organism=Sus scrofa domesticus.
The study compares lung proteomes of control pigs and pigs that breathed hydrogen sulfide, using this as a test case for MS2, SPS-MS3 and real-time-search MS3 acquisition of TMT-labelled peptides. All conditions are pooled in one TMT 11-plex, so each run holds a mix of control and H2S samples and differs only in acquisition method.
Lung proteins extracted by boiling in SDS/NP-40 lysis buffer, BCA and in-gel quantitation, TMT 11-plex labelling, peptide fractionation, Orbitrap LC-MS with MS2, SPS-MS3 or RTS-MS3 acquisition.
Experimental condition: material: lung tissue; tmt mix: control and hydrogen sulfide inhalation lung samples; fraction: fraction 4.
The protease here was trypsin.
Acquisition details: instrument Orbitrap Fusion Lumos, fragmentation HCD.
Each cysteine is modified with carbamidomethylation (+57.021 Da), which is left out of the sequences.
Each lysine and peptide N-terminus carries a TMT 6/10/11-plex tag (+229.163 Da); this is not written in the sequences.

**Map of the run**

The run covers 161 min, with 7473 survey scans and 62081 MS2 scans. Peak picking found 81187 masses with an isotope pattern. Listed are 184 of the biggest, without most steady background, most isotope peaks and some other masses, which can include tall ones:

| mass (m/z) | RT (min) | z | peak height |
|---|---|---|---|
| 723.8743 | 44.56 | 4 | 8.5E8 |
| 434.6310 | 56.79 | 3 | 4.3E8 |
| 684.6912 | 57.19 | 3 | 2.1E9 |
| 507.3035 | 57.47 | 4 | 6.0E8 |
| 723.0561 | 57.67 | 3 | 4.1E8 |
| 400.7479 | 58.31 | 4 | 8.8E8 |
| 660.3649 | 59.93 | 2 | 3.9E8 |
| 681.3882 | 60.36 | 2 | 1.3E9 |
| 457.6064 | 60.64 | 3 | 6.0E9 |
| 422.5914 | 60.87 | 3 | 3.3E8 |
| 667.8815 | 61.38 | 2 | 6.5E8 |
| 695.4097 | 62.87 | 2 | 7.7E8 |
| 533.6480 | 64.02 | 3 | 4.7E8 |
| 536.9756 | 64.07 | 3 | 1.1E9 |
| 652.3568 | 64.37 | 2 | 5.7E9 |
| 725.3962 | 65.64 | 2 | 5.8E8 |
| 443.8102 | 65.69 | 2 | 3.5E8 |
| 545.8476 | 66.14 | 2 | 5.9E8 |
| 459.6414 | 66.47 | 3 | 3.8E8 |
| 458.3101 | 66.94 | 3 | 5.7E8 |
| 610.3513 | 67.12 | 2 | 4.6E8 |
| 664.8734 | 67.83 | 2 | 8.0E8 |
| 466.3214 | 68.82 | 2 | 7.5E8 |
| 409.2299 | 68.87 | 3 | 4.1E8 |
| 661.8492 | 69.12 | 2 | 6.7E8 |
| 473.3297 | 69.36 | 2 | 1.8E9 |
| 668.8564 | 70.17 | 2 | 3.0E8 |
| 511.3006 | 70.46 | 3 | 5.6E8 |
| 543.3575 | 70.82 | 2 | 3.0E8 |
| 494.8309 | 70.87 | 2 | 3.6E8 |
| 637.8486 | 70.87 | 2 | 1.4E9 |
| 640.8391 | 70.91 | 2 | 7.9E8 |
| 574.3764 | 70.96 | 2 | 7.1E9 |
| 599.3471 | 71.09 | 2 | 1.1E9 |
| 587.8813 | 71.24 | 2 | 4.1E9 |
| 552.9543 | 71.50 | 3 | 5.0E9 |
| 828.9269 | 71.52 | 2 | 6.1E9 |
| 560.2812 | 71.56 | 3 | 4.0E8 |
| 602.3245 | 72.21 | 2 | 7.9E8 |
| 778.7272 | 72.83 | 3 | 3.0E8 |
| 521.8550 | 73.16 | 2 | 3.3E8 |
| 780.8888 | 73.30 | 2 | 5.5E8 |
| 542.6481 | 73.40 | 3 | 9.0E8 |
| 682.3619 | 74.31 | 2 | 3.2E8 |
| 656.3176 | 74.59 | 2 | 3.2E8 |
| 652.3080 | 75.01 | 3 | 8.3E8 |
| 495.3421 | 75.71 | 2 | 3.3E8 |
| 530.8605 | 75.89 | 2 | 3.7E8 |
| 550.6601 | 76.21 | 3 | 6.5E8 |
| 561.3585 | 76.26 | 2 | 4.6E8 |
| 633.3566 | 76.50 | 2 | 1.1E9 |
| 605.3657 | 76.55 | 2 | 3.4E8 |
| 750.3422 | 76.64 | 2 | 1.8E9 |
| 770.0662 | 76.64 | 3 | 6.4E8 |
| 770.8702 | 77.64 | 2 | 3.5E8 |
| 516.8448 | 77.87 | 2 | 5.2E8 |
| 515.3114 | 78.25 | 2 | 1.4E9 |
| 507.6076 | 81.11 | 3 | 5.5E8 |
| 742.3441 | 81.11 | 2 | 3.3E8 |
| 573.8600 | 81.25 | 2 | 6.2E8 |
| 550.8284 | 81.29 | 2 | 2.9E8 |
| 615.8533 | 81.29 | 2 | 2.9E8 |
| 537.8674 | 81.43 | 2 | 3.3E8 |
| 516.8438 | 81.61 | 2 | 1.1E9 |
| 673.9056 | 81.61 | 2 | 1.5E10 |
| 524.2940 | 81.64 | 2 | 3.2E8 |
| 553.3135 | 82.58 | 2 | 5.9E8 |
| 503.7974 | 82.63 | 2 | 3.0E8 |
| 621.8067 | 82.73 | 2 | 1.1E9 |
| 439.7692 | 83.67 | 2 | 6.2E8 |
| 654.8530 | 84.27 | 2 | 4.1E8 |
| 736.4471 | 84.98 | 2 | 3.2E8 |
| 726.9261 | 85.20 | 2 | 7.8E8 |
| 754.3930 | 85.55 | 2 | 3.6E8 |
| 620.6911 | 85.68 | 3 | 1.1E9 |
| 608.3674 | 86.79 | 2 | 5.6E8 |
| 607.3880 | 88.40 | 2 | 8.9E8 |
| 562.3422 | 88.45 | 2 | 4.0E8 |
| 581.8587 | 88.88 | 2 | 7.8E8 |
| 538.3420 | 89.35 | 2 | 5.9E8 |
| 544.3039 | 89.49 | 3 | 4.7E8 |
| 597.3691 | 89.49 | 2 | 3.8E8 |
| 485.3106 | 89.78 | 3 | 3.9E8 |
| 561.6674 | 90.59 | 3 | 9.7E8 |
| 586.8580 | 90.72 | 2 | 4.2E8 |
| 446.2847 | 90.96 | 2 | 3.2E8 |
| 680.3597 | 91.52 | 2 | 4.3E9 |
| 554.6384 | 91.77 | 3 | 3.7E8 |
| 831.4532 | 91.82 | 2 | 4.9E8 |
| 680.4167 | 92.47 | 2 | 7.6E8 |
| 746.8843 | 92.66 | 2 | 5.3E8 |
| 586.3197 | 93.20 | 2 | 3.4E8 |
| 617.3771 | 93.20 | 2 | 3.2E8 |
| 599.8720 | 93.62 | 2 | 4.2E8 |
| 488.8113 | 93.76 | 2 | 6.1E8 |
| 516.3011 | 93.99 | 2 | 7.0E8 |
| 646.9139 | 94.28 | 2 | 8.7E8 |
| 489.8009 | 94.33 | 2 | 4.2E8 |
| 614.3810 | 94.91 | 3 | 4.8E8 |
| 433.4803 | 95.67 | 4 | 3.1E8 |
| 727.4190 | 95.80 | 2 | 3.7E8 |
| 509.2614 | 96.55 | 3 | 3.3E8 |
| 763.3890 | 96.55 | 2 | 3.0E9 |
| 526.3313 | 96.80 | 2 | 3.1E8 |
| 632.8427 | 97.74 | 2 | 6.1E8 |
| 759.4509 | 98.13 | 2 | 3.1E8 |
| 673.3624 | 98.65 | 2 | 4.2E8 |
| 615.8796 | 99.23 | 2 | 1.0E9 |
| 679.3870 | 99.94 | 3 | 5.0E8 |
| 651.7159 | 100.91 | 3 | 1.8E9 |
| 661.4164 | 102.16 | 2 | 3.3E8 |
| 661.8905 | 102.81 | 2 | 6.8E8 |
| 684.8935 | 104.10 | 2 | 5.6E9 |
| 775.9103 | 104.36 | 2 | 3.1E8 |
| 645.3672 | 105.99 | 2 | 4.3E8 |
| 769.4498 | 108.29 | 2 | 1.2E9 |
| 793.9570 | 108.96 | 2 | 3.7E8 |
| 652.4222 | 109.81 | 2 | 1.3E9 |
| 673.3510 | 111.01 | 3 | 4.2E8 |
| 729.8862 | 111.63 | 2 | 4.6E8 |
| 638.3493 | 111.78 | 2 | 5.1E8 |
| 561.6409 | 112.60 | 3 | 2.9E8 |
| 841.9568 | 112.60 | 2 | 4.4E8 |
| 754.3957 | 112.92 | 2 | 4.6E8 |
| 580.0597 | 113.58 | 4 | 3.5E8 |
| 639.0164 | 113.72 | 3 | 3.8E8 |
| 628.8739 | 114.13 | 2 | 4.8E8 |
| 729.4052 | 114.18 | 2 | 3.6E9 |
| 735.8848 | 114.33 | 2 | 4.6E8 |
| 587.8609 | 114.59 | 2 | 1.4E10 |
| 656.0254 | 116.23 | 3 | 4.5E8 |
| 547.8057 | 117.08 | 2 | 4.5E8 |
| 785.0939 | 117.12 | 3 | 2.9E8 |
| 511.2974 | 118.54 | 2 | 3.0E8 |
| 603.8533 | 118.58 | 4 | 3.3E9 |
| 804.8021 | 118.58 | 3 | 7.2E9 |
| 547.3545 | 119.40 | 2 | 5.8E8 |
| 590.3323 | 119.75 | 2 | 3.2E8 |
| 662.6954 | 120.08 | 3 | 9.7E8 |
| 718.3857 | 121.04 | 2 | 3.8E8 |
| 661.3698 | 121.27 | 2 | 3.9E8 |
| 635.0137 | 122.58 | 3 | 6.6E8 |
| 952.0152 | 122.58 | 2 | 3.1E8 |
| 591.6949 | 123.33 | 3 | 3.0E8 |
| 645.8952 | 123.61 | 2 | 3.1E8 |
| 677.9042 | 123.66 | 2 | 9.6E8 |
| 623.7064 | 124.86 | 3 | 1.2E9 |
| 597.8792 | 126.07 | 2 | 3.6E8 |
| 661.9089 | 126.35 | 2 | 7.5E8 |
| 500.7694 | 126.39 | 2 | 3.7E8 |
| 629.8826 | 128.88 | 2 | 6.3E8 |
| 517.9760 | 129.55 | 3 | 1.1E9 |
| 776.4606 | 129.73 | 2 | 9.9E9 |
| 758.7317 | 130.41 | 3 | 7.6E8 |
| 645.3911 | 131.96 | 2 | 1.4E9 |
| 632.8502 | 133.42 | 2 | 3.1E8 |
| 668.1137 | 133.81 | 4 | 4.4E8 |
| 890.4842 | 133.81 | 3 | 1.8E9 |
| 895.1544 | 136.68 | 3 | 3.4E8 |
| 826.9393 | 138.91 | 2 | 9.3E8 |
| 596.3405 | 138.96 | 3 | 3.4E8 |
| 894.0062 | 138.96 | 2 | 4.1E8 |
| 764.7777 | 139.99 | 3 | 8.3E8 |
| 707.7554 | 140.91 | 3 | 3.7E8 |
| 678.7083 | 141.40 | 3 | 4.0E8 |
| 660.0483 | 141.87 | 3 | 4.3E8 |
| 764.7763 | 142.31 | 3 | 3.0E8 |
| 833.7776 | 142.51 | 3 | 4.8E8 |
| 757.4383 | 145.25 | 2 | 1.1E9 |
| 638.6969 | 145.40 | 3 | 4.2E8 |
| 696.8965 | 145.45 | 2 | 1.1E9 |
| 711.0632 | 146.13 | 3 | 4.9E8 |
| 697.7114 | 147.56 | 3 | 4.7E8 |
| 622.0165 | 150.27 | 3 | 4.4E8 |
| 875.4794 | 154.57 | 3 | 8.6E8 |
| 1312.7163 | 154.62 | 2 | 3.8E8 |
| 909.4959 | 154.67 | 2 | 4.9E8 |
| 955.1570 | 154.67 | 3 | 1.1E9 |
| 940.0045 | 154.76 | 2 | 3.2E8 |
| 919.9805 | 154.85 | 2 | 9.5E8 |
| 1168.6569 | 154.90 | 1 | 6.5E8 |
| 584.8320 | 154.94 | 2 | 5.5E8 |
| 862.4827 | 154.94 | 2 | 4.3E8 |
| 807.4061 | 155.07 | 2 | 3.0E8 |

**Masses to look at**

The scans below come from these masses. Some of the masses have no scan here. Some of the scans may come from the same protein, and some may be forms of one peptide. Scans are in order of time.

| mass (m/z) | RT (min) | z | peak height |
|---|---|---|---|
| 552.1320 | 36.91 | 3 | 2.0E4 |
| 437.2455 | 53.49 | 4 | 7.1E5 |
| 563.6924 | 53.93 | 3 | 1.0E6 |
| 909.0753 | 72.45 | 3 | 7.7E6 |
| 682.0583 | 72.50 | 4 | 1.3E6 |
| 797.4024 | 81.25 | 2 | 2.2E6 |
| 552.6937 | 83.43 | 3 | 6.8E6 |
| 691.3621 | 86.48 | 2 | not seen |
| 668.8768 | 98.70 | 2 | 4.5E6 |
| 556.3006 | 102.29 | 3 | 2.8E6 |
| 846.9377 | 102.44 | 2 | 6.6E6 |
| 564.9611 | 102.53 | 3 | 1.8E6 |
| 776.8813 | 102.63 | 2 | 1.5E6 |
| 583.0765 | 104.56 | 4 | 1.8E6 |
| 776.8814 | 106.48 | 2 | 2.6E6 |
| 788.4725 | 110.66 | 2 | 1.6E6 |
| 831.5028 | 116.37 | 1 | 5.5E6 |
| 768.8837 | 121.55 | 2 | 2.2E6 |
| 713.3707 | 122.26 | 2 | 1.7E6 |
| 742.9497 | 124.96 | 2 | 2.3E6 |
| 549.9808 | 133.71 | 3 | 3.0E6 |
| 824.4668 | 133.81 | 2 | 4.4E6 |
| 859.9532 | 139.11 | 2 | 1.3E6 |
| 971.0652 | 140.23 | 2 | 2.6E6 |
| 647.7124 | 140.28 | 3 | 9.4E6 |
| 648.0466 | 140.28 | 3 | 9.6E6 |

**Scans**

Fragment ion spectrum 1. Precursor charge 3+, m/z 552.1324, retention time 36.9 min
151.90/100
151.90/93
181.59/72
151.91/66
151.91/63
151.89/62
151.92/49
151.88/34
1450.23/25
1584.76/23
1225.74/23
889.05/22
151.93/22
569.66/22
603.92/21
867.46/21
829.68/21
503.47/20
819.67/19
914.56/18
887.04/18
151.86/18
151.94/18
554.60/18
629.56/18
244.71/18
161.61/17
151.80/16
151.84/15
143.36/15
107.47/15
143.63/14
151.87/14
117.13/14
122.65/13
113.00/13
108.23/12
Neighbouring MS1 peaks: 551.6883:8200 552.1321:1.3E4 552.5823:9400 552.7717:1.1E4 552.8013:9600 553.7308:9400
Fragment ions: no assignments
First choice: no reliable match

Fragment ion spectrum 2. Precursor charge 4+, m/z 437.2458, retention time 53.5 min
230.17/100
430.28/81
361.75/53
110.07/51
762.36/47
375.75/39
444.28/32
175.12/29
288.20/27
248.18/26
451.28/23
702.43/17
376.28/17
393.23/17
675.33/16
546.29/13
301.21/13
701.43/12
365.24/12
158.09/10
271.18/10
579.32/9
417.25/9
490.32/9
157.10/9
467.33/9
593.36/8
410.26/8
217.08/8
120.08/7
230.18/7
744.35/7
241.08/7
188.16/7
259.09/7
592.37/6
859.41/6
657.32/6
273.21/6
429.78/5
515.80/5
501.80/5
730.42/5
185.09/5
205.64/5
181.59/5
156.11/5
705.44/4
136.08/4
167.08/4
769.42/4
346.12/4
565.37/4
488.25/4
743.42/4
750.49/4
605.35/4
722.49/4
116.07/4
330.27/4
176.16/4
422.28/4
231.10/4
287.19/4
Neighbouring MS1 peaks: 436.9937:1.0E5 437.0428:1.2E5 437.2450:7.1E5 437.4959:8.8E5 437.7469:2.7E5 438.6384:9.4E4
Fragment ions:
immonium H	110.07
immonium Y	136.08
y1-NH3	158.09
y1	175.12
whole tag	230.17
y2-NH3	271.18
y2	288.20
int. SEE	346.12
a1	365.24
b2 2+	375.75
b1	393.23
y3	417.25
b3 2+	444.28
y4	546.29
y5-H2O	657.32
y5	675.33
a2	722.49
y6-H2O	744.35
b2	750.49
y6	762.36
y7	859.41
First choice: YKHPSEEELR (very high, 99%)
From: Transmembrane protein 161A (A0A4X1U604)

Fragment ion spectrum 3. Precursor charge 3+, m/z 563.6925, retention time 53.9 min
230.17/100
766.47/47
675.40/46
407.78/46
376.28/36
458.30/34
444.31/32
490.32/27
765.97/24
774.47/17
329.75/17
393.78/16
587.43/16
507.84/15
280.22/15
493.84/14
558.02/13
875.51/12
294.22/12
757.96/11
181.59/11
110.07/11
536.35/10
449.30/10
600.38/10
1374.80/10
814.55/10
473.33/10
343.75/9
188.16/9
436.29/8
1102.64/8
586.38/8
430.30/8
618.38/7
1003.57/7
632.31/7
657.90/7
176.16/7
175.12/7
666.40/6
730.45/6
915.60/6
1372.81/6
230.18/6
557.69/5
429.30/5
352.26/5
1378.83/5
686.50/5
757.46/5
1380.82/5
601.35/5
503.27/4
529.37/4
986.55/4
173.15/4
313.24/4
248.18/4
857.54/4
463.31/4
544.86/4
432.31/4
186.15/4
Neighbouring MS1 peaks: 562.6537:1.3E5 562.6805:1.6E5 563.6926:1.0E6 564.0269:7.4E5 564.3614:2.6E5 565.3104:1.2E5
Fragment ions:
whole tag	230.17
b1 2+	294.22
b2 2+	343.75
y1	376.28
b3 2+	407.78
b4-H2O 2+	449.30
b4 2+	458.30
y2	490.32
b5 2+	507.84
b6 2+	536.35
p-H2O 3+	557.69
p-NH3 3+	558.02
b1	587.43
b7 2+	600.38
y3-NH3	601.35
y3	618.38
y4	675.40
b2	686.50
y5	774.47
b3	814.55
y6	875.51
b4	915.60
y7-NH3	986.55
y7	1003.57
y8	1102.64
First choice: KVQTVGQNK (very high, 99%)
From: Nucleolar protein 7 (NOL7, A0A286ZTF6)

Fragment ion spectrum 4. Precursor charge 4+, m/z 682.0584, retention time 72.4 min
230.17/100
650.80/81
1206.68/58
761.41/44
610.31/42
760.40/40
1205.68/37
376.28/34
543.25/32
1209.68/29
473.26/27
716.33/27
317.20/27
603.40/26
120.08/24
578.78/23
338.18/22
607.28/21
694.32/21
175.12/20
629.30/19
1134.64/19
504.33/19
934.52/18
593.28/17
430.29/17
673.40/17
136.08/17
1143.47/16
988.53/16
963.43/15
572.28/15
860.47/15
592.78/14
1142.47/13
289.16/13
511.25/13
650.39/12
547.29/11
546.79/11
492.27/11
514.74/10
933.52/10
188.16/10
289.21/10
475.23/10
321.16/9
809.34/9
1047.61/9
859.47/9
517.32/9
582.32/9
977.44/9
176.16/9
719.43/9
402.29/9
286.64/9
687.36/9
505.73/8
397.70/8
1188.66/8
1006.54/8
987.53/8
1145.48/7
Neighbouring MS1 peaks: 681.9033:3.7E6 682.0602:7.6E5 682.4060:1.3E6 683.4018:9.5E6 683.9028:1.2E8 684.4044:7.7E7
Fragment ions:
immonium F	120.08
immonium Y	136.08
y1	175.12
whole tag	230.17
y5 2+	286.64
y2	289.16
b5 2+	397.70
b2	473.26
y4	475.23
b7-H2O 2+	505.73
b7 2+	514.74
b8 2+	543.25
y5	572.28
a3	582.32
b9 2+	592.78
b3-NH3	593.28
b3	610.31
y6	629.30
y7	716.33
y10	977.44
First choice: QDHPSSM(ox)GVYGQESGGFSGPGENR (very high, 99%)
From: RNA-binding protein EWS (EWSR1, A0A8D0USI8)
Looks chimeric with: SLSQDVQK, charge 2, m/z 681.90; its peaks: y1 376.28, b2 430.29, y2 504.33, b3 517.32, y3 603.40, b5 760.40, b6 859.47, y6 933.52, b7 987.53

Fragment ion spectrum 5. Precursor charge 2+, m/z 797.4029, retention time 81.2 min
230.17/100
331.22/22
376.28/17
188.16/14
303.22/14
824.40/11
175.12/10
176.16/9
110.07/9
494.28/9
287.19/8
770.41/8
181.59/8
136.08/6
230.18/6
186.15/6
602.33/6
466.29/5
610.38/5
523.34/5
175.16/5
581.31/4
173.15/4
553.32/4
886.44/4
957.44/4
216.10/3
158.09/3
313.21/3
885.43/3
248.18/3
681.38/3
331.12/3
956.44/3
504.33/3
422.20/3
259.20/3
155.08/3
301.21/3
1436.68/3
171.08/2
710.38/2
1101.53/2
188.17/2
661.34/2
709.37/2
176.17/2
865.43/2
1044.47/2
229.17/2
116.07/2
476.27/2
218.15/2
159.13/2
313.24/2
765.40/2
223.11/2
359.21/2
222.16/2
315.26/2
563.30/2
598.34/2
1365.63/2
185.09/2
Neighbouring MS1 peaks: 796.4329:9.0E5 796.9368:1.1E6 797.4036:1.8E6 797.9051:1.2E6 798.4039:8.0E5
Fragment ions:
immonium Y	136.08
whole tag	230.17
a1	303.22
int. SQD	331.12
b1	331.22
y1	376.28
a2	466.29
b2-H2O	476.27
b2	494.28
y2	523.34
a3	553.32
b3-H2O	563.30
b3	581.31
y3	610.38
a4	681.38
b4	709.37
y4	770.41
b5	824.40
y5	885.43
First choice: TYSQDCSFK (very high, 99%)
From: Protein polybromo-1 (PB1, A0A0B8RVM5)

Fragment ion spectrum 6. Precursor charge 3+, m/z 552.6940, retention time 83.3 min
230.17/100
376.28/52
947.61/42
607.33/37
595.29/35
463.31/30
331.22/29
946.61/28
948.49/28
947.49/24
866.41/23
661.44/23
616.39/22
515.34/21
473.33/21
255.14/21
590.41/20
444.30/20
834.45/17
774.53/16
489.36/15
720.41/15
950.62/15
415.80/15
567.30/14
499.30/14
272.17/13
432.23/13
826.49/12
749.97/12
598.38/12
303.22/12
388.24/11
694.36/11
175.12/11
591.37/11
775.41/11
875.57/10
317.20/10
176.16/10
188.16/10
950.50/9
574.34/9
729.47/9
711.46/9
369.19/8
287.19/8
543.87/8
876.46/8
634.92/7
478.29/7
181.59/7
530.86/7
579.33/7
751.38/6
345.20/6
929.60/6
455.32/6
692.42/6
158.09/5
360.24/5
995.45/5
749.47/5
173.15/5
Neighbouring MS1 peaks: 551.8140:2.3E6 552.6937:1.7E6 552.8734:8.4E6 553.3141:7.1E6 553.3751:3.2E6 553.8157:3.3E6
Fragment ions:
whole tag	230.17
b1	317.20
a2	360.24
y1	376.28
b2	388.24
y3 2+	415.80
y2-H2O	455.32
y2	473.33
b4	598.38
y7 2+	634.92
b5	711.46
b6	826.49
First choice: SAPILDKPK (very high, 99%)
From: WAS/WASL-interacting protein family member 1 (A0A480VEN5)
Looks chimeric with: TFEINPR, charge 2, m/z 553.31; its peaks: y1 175.12, y2 272.17, b2 478.29, y4 499.30, b3 607.33, b4 720.41, y6 775.41, b5 834.45

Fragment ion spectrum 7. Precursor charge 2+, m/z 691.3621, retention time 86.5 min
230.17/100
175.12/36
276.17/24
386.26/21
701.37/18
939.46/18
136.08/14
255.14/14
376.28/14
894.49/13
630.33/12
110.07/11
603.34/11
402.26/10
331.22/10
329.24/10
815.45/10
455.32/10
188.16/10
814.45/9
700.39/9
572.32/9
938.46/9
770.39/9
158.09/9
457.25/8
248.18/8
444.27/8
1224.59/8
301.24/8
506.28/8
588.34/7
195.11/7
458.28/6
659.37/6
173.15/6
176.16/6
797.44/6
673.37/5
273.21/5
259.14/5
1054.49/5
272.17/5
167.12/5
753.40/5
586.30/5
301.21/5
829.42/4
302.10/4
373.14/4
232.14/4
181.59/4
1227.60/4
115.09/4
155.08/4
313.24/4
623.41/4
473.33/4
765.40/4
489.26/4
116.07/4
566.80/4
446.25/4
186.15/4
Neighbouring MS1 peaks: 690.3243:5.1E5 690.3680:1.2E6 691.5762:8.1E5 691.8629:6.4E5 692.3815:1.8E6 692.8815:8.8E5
Fragment ions:
immonium Y	136.08
y1-NH3	158.09
y1	175.12
whole tag	230.17
y2-NH3	259.14
y2	276.17
a1	301.24
int. N(deam)GE	302.10
b1	329.24
int. N(deam)GEA	373.14
b2	444.27
b4	630.33
a5	673.37
b5	701.37
b6	814.45
b6 13C	815.45
y8	938.46
First choice: VN(deam)GEAIYETR (very high, 99%)
From: Alpha-L-fucosidase (A0A8D1V1E5)

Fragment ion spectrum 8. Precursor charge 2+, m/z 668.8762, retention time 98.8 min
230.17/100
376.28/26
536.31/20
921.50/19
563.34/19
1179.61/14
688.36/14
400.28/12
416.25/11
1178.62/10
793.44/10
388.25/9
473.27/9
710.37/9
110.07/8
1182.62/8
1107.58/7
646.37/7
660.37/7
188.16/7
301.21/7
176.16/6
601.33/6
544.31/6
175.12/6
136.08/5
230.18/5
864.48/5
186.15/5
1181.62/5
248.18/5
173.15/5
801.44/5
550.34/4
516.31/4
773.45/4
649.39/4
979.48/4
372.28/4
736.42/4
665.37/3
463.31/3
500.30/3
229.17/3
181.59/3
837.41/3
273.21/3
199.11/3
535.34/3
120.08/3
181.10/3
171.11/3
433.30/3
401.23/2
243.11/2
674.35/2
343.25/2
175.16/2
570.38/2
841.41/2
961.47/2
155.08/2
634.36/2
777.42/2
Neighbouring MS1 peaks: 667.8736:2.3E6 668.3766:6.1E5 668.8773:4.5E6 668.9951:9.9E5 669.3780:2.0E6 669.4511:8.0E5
Fragment ions:
whole tag	230.17
y1	376.28
a1	388.25
b1	416.25
b2	473.27
a3	516.31
y2	536.31
b3	544.31
b4	601.33
y3	649.39
p-NH3 2+	660.37
b5	688.36
y4	736.42
a6	773.45
y5	793.44
b6	801.44
y6	864.48
y7	921.50
b7	961.47
First choice: WGAGSICK (very high, 99%)
From: Alpha-L-fucosidase (A0A8D1V1E5)
Looks chimeric with: AVYM(ox)MPTEGDDSSK, charge 3, m/z 668.99; its peaks: b2 400.28, y2 463.31, y3 550.34, b3 563.34, y4 665.37, b4 710.37, y6 837.41, b5 841.41

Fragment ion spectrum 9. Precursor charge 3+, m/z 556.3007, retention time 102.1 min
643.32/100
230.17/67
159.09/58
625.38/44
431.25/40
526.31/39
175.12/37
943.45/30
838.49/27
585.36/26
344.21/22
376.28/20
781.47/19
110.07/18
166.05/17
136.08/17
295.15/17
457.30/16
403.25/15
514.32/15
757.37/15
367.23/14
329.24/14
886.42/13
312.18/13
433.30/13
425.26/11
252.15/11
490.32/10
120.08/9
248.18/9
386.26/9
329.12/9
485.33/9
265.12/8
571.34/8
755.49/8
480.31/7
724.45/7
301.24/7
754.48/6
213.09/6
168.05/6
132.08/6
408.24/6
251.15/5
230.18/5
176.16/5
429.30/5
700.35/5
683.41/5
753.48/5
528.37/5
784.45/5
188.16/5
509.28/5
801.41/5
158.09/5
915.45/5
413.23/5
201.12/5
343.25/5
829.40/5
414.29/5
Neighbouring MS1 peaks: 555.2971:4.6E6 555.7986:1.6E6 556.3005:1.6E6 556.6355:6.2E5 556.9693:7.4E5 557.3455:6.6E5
Fragment ions:
immonium H	110.07
y1-NH3	158.09
immonium W	159.09
y1	175.12
int. VT	201.12
int. PD	213.09
whole tag	230.17
int. LH	251.15
y2-NH3	295.15
y2	312.18
b1	344.21
a2	403.25
y3-NH3	408.24
b2-H2O	413.23
y3	425.26
b2	431.25
y4-NH3	509.28
y4	526.31
y5	625.38
b4	643.32
y6	724.45
y7	781.47
a5	801.41
b5	829.40
y8	838.49
b6	886.42
a7	915.45
b7	943.45
First choice: NSPDWGGVVTLHR (very high, 99%)
From: Alanyl-tRNA editing protein Aarsd1 (AARSD1, A0A8D0IA68)

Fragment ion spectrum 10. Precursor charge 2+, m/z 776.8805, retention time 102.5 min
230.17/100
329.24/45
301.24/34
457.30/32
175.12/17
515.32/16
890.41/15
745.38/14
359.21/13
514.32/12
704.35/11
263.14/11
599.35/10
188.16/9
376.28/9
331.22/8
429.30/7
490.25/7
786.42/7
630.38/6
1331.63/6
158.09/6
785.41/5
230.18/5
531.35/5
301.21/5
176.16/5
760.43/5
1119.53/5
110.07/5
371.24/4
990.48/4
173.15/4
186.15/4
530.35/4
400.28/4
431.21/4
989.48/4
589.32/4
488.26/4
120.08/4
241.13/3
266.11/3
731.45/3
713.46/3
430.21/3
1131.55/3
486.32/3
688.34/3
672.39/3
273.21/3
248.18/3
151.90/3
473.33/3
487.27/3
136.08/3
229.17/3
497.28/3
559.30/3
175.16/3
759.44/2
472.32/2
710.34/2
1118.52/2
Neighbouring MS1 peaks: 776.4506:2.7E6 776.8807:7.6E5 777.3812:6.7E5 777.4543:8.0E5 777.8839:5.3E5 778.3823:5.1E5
Fragment ions:
y1-NH3	158.09
y1	175.12
whole tag	230.17
a1	331.22
b1	359.21
y3-CH4SO	371.24
b2	490.25
b3	589.32
y5-CH4SO	599.35
b4	704.35
y7-CH4SO	785.41
b6	890.41
b7	989.48
b7 13C	990.48
b8	1118.52
First choice: EMVDADVELM(ox)R (very high, 99%)
From: GDP-mannose 4,6-dehydratase (A0A8D0N0M0)

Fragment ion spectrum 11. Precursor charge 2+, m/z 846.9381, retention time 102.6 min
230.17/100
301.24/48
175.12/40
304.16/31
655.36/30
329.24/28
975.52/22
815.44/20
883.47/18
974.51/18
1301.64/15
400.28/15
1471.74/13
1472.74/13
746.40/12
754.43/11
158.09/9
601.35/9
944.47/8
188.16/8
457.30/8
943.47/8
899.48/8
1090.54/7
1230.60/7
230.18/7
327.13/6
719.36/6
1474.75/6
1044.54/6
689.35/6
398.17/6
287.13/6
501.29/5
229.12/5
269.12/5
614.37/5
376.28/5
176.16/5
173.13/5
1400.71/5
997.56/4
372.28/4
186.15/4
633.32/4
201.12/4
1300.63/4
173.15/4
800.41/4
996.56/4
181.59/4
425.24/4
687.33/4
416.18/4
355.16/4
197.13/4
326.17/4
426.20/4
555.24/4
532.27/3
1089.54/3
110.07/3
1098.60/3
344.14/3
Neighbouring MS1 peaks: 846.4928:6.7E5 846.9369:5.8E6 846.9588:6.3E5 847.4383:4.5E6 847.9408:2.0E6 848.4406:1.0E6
Fragment ions:
y1-NH3	158.09
y1	175.12
whole tag	230.17
y2-NH3	287.13
a1	301.24
y2	304.16
b1	329.24
int. DVE	344.14
a2	372.28
b2	400.28
y3-NH3	416.18
b3	457.30
y4	532.27
y5	633.32
b5-CH4SO	655.36
b5	719.36
y6	746.40
b6-CH4SO	754.43
b6-H2O	800.41
b7-CH4SO	883.47
y8	974.51
y8 13C	975.52
b8-CH4SO	996.56
b8-CH4SO 13C	997.56
y9	1089.54
y12-CH4SO	1300.63
First choice: VAGM(ox)DVELTVEER (very high, 99%)
From: 14-3-3 protein epsilon (CRK, A0A8D0U348)

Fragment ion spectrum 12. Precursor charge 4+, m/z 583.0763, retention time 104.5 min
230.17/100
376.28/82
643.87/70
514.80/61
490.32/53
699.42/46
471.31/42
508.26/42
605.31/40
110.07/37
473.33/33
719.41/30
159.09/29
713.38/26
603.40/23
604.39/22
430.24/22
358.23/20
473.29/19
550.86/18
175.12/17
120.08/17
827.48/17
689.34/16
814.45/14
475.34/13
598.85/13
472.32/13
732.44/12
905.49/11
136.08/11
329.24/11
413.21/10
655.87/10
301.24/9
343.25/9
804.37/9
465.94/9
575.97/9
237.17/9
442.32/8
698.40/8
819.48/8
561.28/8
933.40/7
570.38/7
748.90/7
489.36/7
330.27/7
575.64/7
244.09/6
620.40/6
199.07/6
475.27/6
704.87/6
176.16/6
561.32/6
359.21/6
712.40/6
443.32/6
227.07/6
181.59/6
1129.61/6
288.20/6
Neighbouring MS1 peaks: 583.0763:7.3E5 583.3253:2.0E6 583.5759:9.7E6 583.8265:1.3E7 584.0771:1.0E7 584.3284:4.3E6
Fragment ions:
immonium H	110.07
immonium W	159.09
whole tag	230.17
a1	301.24
b1	329.24
y1	376.28
b2	442.32
b8 3+	475.27
y2	475.34
b3	570.38
b10 3+	575.64
b10 3+ 13C	575.97
y3	604.39
b7 2+	643.87
b4	699.42
b8 2+	712.40
y4	719.41
b5	814.45
y5	905.49
First choice: VLQEDKDHWDEVK picked at isotope +1 (very high, 99%)
From: non-specific serine/threonine protein kinase (MAPKAPK3, A0A5K1UJP6)

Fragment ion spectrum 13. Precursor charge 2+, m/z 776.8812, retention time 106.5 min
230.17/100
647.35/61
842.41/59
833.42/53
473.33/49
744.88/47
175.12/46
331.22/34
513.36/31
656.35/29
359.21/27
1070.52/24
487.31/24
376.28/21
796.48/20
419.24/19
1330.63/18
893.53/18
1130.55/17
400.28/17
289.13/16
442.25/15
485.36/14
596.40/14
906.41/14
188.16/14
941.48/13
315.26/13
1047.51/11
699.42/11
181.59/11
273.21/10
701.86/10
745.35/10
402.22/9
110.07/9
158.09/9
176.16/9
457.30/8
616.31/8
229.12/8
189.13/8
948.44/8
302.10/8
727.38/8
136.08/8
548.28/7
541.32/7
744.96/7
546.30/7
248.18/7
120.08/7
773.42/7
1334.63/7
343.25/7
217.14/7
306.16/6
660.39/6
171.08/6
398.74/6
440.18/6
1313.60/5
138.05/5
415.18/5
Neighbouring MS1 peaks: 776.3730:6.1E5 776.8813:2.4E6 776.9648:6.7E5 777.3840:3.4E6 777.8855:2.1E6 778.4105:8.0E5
Fragment ions:
y1-NH3	158.09
y1	175.12
whole tag	230.17
y2-NH3	289.13
int. DAD	302.10
y2	306.16
a1	331.22
b1	359.21
y3-NH3	402.22
int. ADVE	415.18
y3	419.24
b2-CH4SO	442.25
b3-CH4SO	541.32
y4	548.28
y5	647.35
b4-CH4SO	656.35
b5-CH4SO	727.38
p-CH4SO 2+	744.88
y6-NH3	745.35
y7	833.42
b6-CH4SO	842.41
b6	906.41
b7-CH4SO	941.48
y8	948.44
y9	1047.51
b8-CH4SO	1070.52
y10-CH4SO	1130.55
First choice: EM(ox)VDADVELMR (very high, 99%)
From: GDP-mannose 4,6-dehydratase (A0A8D0N0M0)

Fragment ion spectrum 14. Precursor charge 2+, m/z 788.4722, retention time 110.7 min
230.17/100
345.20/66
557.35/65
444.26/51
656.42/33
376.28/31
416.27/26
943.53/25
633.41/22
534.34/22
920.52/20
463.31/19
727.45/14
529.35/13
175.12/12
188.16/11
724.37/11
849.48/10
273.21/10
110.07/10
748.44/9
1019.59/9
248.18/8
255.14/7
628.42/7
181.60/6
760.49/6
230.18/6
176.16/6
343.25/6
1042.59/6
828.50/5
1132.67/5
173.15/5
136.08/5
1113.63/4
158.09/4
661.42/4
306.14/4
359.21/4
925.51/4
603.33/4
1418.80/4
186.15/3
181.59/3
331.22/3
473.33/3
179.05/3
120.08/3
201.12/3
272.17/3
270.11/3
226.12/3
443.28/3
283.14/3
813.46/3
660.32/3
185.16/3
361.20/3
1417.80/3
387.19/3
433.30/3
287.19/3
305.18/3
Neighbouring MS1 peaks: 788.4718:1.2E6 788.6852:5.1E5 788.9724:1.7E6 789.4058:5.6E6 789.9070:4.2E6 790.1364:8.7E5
Fragment ions:
whole tag	230.17
b1	345.20
y1	376.28
int. VATD	387.19
a2	416.27
b2	444.26
y2	463.31
a3	529.35
y3	534.34
b3	557.35
a4	628.42
y4	633.41
b4	656.42
b5	727.45
y5	748.44
b6	828.50
y6	849.48
y7	920.52
b7-H2O	925.51
b7	943.53
y8	1019.59
b8	1042.59
b9	1113.63
y9	1132.67
First choice: DVLVATDVASK (very high, 99%)
From: Probable ATP-dependent RNA helicase DDX41 (DDX41, A0A8D1KDV3)

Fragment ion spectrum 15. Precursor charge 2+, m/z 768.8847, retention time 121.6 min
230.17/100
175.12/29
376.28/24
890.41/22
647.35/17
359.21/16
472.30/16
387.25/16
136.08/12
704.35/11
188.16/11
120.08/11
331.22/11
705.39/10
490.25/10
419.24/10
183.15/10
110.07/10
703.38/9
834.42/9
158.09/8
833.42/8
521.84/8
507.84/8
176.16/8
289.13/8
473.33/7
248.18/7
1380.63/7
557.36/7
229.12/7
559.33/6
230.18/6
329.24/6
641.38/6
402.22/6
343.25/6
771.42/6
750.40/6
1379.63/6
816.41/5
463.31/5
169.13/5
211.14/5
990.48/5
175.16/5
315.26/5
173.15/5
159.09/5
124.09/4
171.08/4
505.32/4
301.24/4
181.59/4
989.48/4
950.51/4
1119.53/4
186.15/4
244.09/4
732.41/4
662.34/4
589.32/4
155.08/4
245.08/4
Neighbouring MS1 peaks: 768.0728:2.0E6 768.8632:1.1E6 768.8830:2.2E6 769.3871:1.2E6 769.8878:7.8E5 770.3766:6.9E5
Relative to scan 10, the neutral mass is about 15.99 Da lighter. Recurring here: scan 10's b1, b2, b3, b4, b6, b7 and y1.
Fragment ions:
y1-NH3	158.09
y1	175.12
whole tag	230.17
y2-NH3	289.13
a1	331.22
b1	359.21
y3-NH3	402.22
y3	419.24
b2	490.25
b3	589.32
y5	647.35
b4	704.35
y7	833.42
b6	890.41
b7	989.48
b7 13C	990.48
First choice: EMVDADVELMR (very high, 99%)
From: GDP-mannose 4,6-dehydratase (A0A8D0N0M0)

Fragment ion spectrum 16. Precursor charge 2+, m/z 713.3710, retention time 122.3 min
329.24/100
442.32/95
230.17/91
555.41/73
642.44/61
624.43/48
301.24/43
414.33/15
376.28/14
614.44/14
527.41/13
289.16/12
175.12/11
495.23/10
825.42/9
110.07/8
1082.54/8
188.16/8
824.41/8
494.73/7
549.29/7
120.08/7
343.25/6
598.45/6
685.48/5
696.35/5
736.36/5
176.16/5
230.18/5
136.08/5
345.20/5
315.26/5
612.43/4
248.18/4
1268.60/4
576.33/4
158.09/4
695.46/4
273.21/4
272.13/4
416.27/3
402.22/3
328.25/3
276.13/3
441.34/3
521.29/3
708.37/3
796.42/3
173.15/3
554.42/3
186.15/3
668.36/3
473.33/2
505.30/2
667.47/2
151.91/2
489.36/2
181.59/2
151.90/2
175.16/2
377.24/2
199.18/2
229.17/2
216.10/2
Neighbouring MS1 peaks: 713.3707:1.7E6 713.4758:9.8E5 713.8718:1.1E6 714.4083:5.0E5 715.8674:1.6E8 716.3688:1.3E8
Fragment ions:
immonium F	120.08
y1-NH3	158.09
y1	175.12
whole tag	230.17
y2-NH3	272.13
y2	289.16
b1	345.20
b2	402.22
a3	521.29
b3	549.29
a4	668.36
b4	696.35
a5	796.42
b5	824.41
First choice: DGFFQIAENR (high, 90%)
From: Vav 3 guanine nucleotide exchange factor (VAV3, A0A0B8RZ05)

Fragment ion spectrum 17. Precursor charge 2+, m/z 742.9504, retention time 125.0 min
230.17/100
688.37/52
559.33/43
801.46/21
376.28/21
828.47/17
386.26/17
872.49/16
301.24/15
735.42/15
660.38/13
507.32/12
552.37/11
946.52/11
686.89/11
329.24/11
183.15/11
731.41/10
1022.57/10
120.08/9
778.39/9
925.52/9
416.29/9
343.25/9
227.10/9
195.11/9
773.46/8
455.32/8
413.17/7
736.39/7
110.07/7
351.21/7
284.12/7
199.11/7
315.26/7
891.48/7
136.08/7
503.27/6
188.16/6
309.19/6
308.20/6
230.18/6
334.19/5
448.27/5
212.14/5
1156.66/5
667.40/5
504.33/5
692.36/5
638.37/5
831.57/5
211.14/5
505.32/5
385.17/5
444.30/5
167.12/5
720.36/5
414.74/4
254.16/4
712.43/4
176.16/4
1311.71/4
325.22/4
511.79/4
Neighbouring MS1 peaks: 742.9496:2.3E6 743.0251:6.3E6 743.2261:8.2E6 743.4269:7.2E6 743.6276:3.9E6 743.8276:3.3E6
Fragment ions:
whole tag	230.17
a1	301.24
b1	329.24
y1	376.28
y2	507.32
y4	736.39
y6	946.52
y8	1156.66
First choice: VPLPINDMK (high, 90%)
From: Epsilon-sarcoglycan (SGCE, A0A8D0WNA6)
Looks chimeric with: LTDELAPPKPPLPEGEVPPPRPPPPEEK, charge 5, m/z 743.03; its peaks: b2 444.30, y2 505.32, b3 559.33, b4 688.37, y4 731.41, b5 801.46, y5 828.47, b6 872.49, y6 925.52, y7 1022.57

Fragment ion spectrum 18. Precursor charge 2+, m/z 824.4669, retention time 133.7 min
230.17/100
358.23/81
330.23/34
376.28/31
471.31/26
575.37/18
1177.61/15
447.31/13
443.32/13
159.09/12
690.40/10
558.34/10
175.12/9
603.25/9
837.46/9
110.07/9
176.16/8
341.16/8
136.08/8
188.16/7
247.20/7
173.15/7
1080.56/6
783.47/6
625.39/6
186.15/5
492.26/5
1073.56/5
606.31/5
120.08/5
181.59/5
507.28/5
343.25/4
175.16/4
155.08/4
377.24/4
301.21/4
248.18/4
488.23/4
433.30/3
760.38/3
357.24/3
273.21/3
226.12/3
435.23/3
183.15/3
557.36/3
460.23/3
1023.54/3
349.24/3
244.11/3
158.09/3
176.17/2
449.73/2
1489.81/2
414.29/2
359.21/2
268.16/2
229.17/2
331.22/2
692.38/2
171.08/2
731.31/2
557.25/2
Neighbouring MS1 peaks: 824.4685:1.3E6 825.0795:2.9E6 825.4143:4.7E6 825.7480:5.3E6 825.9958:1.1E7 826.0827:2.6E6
Fragment ions:
immonium F	120.08
int. PG	155.08
immonium W	159.09
whole tag	230.17
int. GW	244.11
int. LPG	268.16
a1	330.23
int. PGW	341.16
b1	358.23
y1	376.28
a2	443.32
y2	447.31
b2	471.31
int. PGWF	488.23
y3-H2O	557.36
y3-NH3	558.34
y3	575.37
int. PGWFD	603.25
b4	625.39
y4	690.40
int. PGWFDQ	731.31
y5	837.46
y6	1023.54
b7	1073.56
y7	1080.56
y8	1177.61
First choice: QLPGWFDQAK (very high, 99%)
From: Alpha-L-fucosidase (A0A8D1V1E5)

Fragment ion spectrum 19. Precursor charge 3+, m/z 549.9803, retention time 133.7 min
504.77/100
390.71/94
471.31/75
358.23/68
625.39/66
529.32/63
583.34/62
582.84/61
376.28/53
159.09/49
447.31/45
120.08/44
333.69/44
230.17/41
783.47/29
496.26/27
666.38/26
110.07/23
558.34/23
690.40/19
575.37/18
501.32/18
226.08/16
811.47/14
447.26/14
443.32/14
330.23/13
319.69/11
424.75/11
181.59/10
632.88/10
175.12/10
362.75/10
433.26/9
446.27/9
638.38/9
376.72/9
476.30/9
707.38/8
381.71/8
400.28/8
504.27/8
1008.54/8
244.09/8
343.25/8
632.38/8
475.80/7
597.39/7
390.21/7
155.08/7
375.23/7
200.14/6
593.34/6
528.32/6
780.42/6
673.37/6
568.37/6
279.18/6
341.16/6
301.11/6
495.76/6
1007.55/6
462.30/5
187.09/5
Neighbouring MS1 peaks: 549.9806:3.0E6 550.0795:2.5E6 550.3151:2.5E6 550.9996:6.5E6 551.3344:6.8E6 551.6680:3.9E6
Same neutral mass as scan 18, in a different charge state and at about the same time. Recurring here: that scan's b1, b2, b4, y1, y2, y3 and y4.
Fragment ions:
immonium F	120.08
immonium W	159.09
whole tag	230.17
a1	330.23
int. PGW	341.16
b1	358.23
y1	376.28
a2	443.32
y2	447.31
b2	471.31
y3-NH3	558.34
b3	568.37
y3	575.37
a4	597.39
b4	625.39
y4-NH3	673.37
y4	690.40
a5	783.47
b5	811.47
First choice: QLPGWFDQAK (very high, 99%)
From: Alpha-L-fucosidase (A0A8D1V1E5)
Looks chimeric with: KHPEVDVLINFASLR, charge 4, m/z 549.83; its peaks: y1 175.12, y3 375.23, y4 446.27, y5 593.34, y6 707.38

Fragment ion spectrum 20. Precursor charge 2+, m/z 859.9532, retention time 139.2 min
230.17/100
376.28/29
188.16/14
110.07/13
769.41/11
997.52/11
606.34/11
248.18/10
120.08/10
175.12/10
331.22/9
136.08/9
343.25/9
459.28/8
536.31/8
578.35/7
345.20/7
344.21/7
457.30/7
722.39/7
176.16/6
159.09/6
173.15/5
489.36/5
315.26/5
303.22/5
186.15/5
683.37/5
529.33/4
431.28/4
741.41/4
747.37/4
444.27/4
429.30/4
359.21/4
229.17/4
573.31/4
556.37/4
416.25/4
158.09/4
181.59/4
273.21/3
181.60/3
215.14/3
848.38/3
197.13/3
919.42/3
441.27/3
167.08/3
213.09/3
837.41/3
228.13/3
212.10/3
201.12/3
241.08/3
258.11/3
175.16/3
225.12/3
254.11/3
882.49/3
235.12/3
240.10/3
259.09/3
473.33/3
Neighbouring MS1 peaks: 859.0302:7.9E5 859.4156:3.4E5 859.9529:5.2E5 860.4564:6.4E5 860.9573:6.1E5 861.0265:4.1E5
Fragment ions:
immonium F	120.08
immonium Y	136.08
immonium W	159.09
whole tag	230.17
a1	303.22
b1	331.22
y1	376.28
a2	431.28
b2-H2O	441.27
b2	459.28
y2	536.31
a3	578.35
b3	606.34
y3	722.39
a4	741.41
b4	769.41
y4	837.41
b5	882.49
b6	997.52
First choice: TQFYIDWCK (very high, 99%)
From: Epsilon-sarcoglycan (SGCE, A0A8D0WNA6)

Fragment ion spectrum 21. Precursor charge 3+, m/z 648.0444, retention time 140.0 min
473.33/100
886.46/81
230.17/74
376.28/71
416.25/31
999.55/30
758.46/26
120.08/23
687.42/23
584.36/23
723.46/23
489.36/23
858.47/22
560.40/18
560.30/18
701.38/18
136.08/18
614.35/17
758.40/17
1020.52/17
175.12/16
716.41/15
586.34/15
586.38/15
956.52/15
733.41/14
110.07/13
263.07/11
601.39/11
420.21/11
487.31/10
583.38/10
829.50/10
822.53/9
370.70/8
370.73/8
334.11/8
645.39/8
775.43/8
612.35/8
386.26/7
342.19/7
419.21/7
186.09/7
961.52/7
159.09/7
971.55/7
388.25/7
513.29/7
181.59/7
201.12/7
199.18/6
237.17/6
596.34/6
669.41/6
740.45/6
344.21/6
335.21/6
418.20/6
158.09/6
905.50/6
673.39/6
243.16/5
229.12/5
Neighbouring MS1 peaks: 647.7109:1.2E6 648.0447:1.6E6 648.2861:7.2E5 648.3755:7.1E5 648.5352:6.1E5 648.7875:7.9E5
Fragment ions:
int. GQ-CO	158.09
immonium W	159.09
int. GQ	186.09
int. LD-CO	201.12
int. LD	229.12
whole tag	230.17
y2 2+	237.17
y1	376.28
a1	388.25
b1	416.25
y2	473.33
y3-H2O	583.38
y3-NH3	584.36
b3-H2O	596.34
y3	601.39
b3	614.35
a4	673.39
b4	701.38
y4	716.41
b5	758.40
y5	829.50
a6	858.47
b6	886.46
a7	971.55
b7	999.55
First choice: WPTSGQLLLDQPK picked at isotope +1 (very high, 99%)
From: Alpha-L-fucosidase (A0A8D1V1E5)

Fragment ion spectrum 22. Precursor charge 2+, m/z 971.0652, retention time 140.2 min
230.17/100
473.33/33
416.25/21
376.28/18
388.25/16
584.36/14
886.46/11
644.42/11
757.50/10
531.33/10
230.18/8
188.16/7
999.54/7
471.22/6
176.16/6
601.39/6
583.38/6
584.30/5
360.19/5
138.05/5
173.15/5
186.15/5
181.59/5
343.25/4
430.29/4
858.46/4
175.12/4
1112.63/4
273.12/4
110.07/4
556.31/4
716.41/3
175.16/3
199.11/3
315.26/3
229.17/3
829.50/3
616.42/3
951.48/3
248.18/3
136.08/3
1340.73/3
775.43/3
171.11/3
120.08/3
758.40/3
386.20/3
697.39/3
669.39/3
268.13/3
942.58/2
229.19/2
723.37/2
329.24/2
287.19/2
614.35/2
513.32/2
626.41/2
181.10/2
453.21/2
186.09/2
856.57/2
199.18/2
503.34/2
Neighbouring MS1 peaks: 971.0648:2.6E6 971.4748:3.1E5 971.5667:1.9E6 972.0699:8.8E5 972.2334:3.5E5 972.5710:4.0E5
Fragment ions:
whole tag	230.17
int. SGQ	273.12
y1	376.28
int. SGQL	386.20
a1	388.25
b1	416.25
int. PTSGQ	471.22
y2	473.33
y3-H2O	583.38
int. PTSGQL	584.30
y3-NH3	584.36
y3	601.39
b3	614.35
y4	716.41
b5	758.40
y5	829.50
a6	858.46
b6	886.46
y6	942.58
b7	999.54
b8	1112.63
b10	1340.73
First choice: WPTSGQLLLDQPK (very high, 99%)
From: Alpha-L-fucosidase (A0A8D1V1E5)

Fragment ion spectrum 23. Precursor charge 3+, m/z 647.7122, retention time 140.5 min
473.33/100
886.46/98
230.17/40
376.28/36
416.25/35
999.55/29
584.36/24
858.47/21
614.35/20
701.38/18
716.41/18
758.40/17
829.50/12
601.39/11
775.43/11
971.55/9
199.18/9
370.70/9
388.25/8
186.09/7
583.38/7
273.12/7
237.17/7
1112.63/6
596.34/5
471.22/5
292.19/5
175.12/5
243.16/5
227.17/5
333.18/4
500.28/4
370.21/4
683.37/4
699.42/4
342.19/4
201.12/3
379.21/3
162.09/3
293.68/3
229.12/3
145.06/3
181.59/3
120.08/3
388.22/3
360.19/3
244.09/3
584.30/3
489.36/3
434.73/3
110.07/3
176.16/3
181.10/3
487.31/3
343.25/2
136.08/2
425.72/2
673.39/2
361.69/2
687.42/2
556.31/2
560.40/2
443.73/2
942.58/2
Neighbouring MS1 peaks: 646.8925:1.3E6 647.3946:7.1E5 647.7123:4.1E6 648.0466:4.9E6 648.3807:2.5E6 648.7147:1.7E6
The same neutral mass as scan 22, in a different charge state and at about the same time. Shared peaks include scan 22's b7, b8, y1, y2, y3, y4, y5 and y6.
Fragment ions:
int. SG	145.06
int. GQ	186.09
int. LL-CO	199.18
int. LD-CO	201.12
int. LL	227.17
int. LD	229.12
whole tag	230.17
y2 2+	237.17
int. DQ	244.09
int. SGQ	273.12
y1	376.28
a1	388.25
b1	416.25
int. PTSGQ	471.22
y2	473.33
y3-H2O	583.38
int. PTSGQL	584.30
y3-NH3	584.36
b3-H2O	596.34
y3	601.39
b3	614.35
a4	673.39
b4-H2O	683.37
b4	701.38
y4	716.41
b5	758.40
y5	829.50
a6	858.47
b6	886.46
y6	942.58
a7	971.55
b7	999.55
b8	1112.63
First choice: WPTSGQLLLDQPK (very high, 99%)
From: Alpha-L-fucosidase (A0A8D1V1E5)

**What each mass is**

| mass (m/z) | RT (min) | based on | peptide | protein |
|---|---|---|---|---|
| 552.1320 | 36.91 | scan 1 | no label | - |
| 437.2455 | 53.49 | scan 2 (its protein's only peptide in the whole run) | YKHPSEEELR | Transmembrane protein 161A (A0A4X1U604) (rests on one peptide) |
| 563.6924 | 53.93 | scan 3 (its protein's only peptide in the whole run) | KVQTVGQNK | NOL7 (rests on one peptide) |
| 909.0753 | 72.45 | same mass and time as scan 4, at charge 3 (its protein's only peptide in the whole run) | QDHPSSM(ox)GVYGQESGGFSGPGENR | EWSR1 (rests on one peptide) |
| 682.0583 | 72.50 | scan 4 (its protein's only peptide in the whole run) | QDHPSSM(ox)GVYGQESGGFSGPGENR | EWSR1 (rests on one peptide) |
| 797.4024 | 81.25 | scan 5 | TYSQDCSFK | PB1 |
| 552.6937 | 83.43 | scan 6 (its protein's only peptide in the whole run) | SAPILDKPK | WAS/WASL-interacting protein family member 1 (A0A480VEN5) (rests on one peptide) |
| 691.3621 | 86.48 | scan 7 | VN(deam)GEAIYETR | Alpha-L-fucosidase (A0A8D1V1E5) |
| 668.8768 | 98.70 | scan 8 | WGAGSICK | Alpha-L-fucosidase (A0A8D1V1E5) |
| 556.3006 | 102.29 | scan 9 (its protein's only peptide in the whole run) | NSPDWGGVVTLHR | AARSD1 (rests on one peptide) |
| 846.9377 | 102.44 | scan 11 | VAGM(ox)DVELTVEER | CRK |
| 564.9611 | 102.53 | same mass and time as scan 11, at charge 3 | VAGM(ox)DVELTVEER | CRK |
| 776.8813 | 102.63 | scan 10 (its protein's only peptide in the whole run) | EMVDADVELM(ox)R | GDP-mannose 4,6-dehydratase (A0A8D0N0M0) (rests on one peptide) |
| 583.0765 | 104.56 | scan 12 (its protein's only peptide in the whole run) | VLQEDKDHWDEVK picked at isotope +1 | MAPKAPK3 (rests on one peptide) |
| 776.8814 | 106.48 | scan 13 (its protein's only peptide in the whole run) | EM(ox)VDADVELMR | GDP-mannose 4,6-dehydratase (A0A8D0N0M0) (rests on one peptide) |
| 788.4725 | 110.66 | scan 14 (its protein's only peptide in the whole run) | DVLVATDVASK | DDX41 (rests on one peptide) |
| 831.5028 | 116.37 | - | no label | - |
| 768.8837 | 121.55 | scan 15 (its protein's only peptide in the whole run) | EMVDADVELMR | GDP-mannose 4,6-dehydratase (A0A8D0N0M0) (rests on one peptide) |
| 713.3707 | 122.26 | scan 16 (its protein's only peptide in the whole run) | DGFFQIAENR | VAV3 (rests on one peptide) |
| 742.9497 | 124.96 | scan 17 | VPLPINDMK | SGCE |
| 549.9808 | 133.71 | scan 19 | QLPGWFDQAK | Alpha-L-fucosidase (A0A8D1V1E5) |
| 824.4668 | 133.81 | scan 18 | QLPGWFDQAK | Alpha-L-fucosidase (A0A8D1V1E5) |
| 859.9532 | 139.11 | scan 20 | TQFYIDWCK | SGCE |
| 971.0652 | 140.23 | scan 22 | WPTSGQLLLDQPK | Alpha-L-fucosidase (A0A8D1V1E5) |
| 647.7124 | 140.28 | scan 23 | WPTSGQLLLDQPK | Alpha-L-fucosidase (A0A8D1V1E5) |
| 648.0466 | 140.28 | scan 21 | WPTSGQLLLDQPK picked at isotope +1 | Alpha-L-fucosidase (A0A8D1V1E5) |

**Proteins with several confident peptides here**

- Scans 7, 8, 18, 19, 21, 22 and 23: 4 peptides of Alpha-L-fucosidase (A0A8D1V1E5). These scans cover residues 40-49, 258-265, 357-366 and 397-409 of its 462 residues.
- Scans 17 and 20: 2 peptides of Epsilon-sarcoglycan (SGCE, A0A8D0WNA6). These scans cover residues 233-241 and 286-294 of its 473 residues.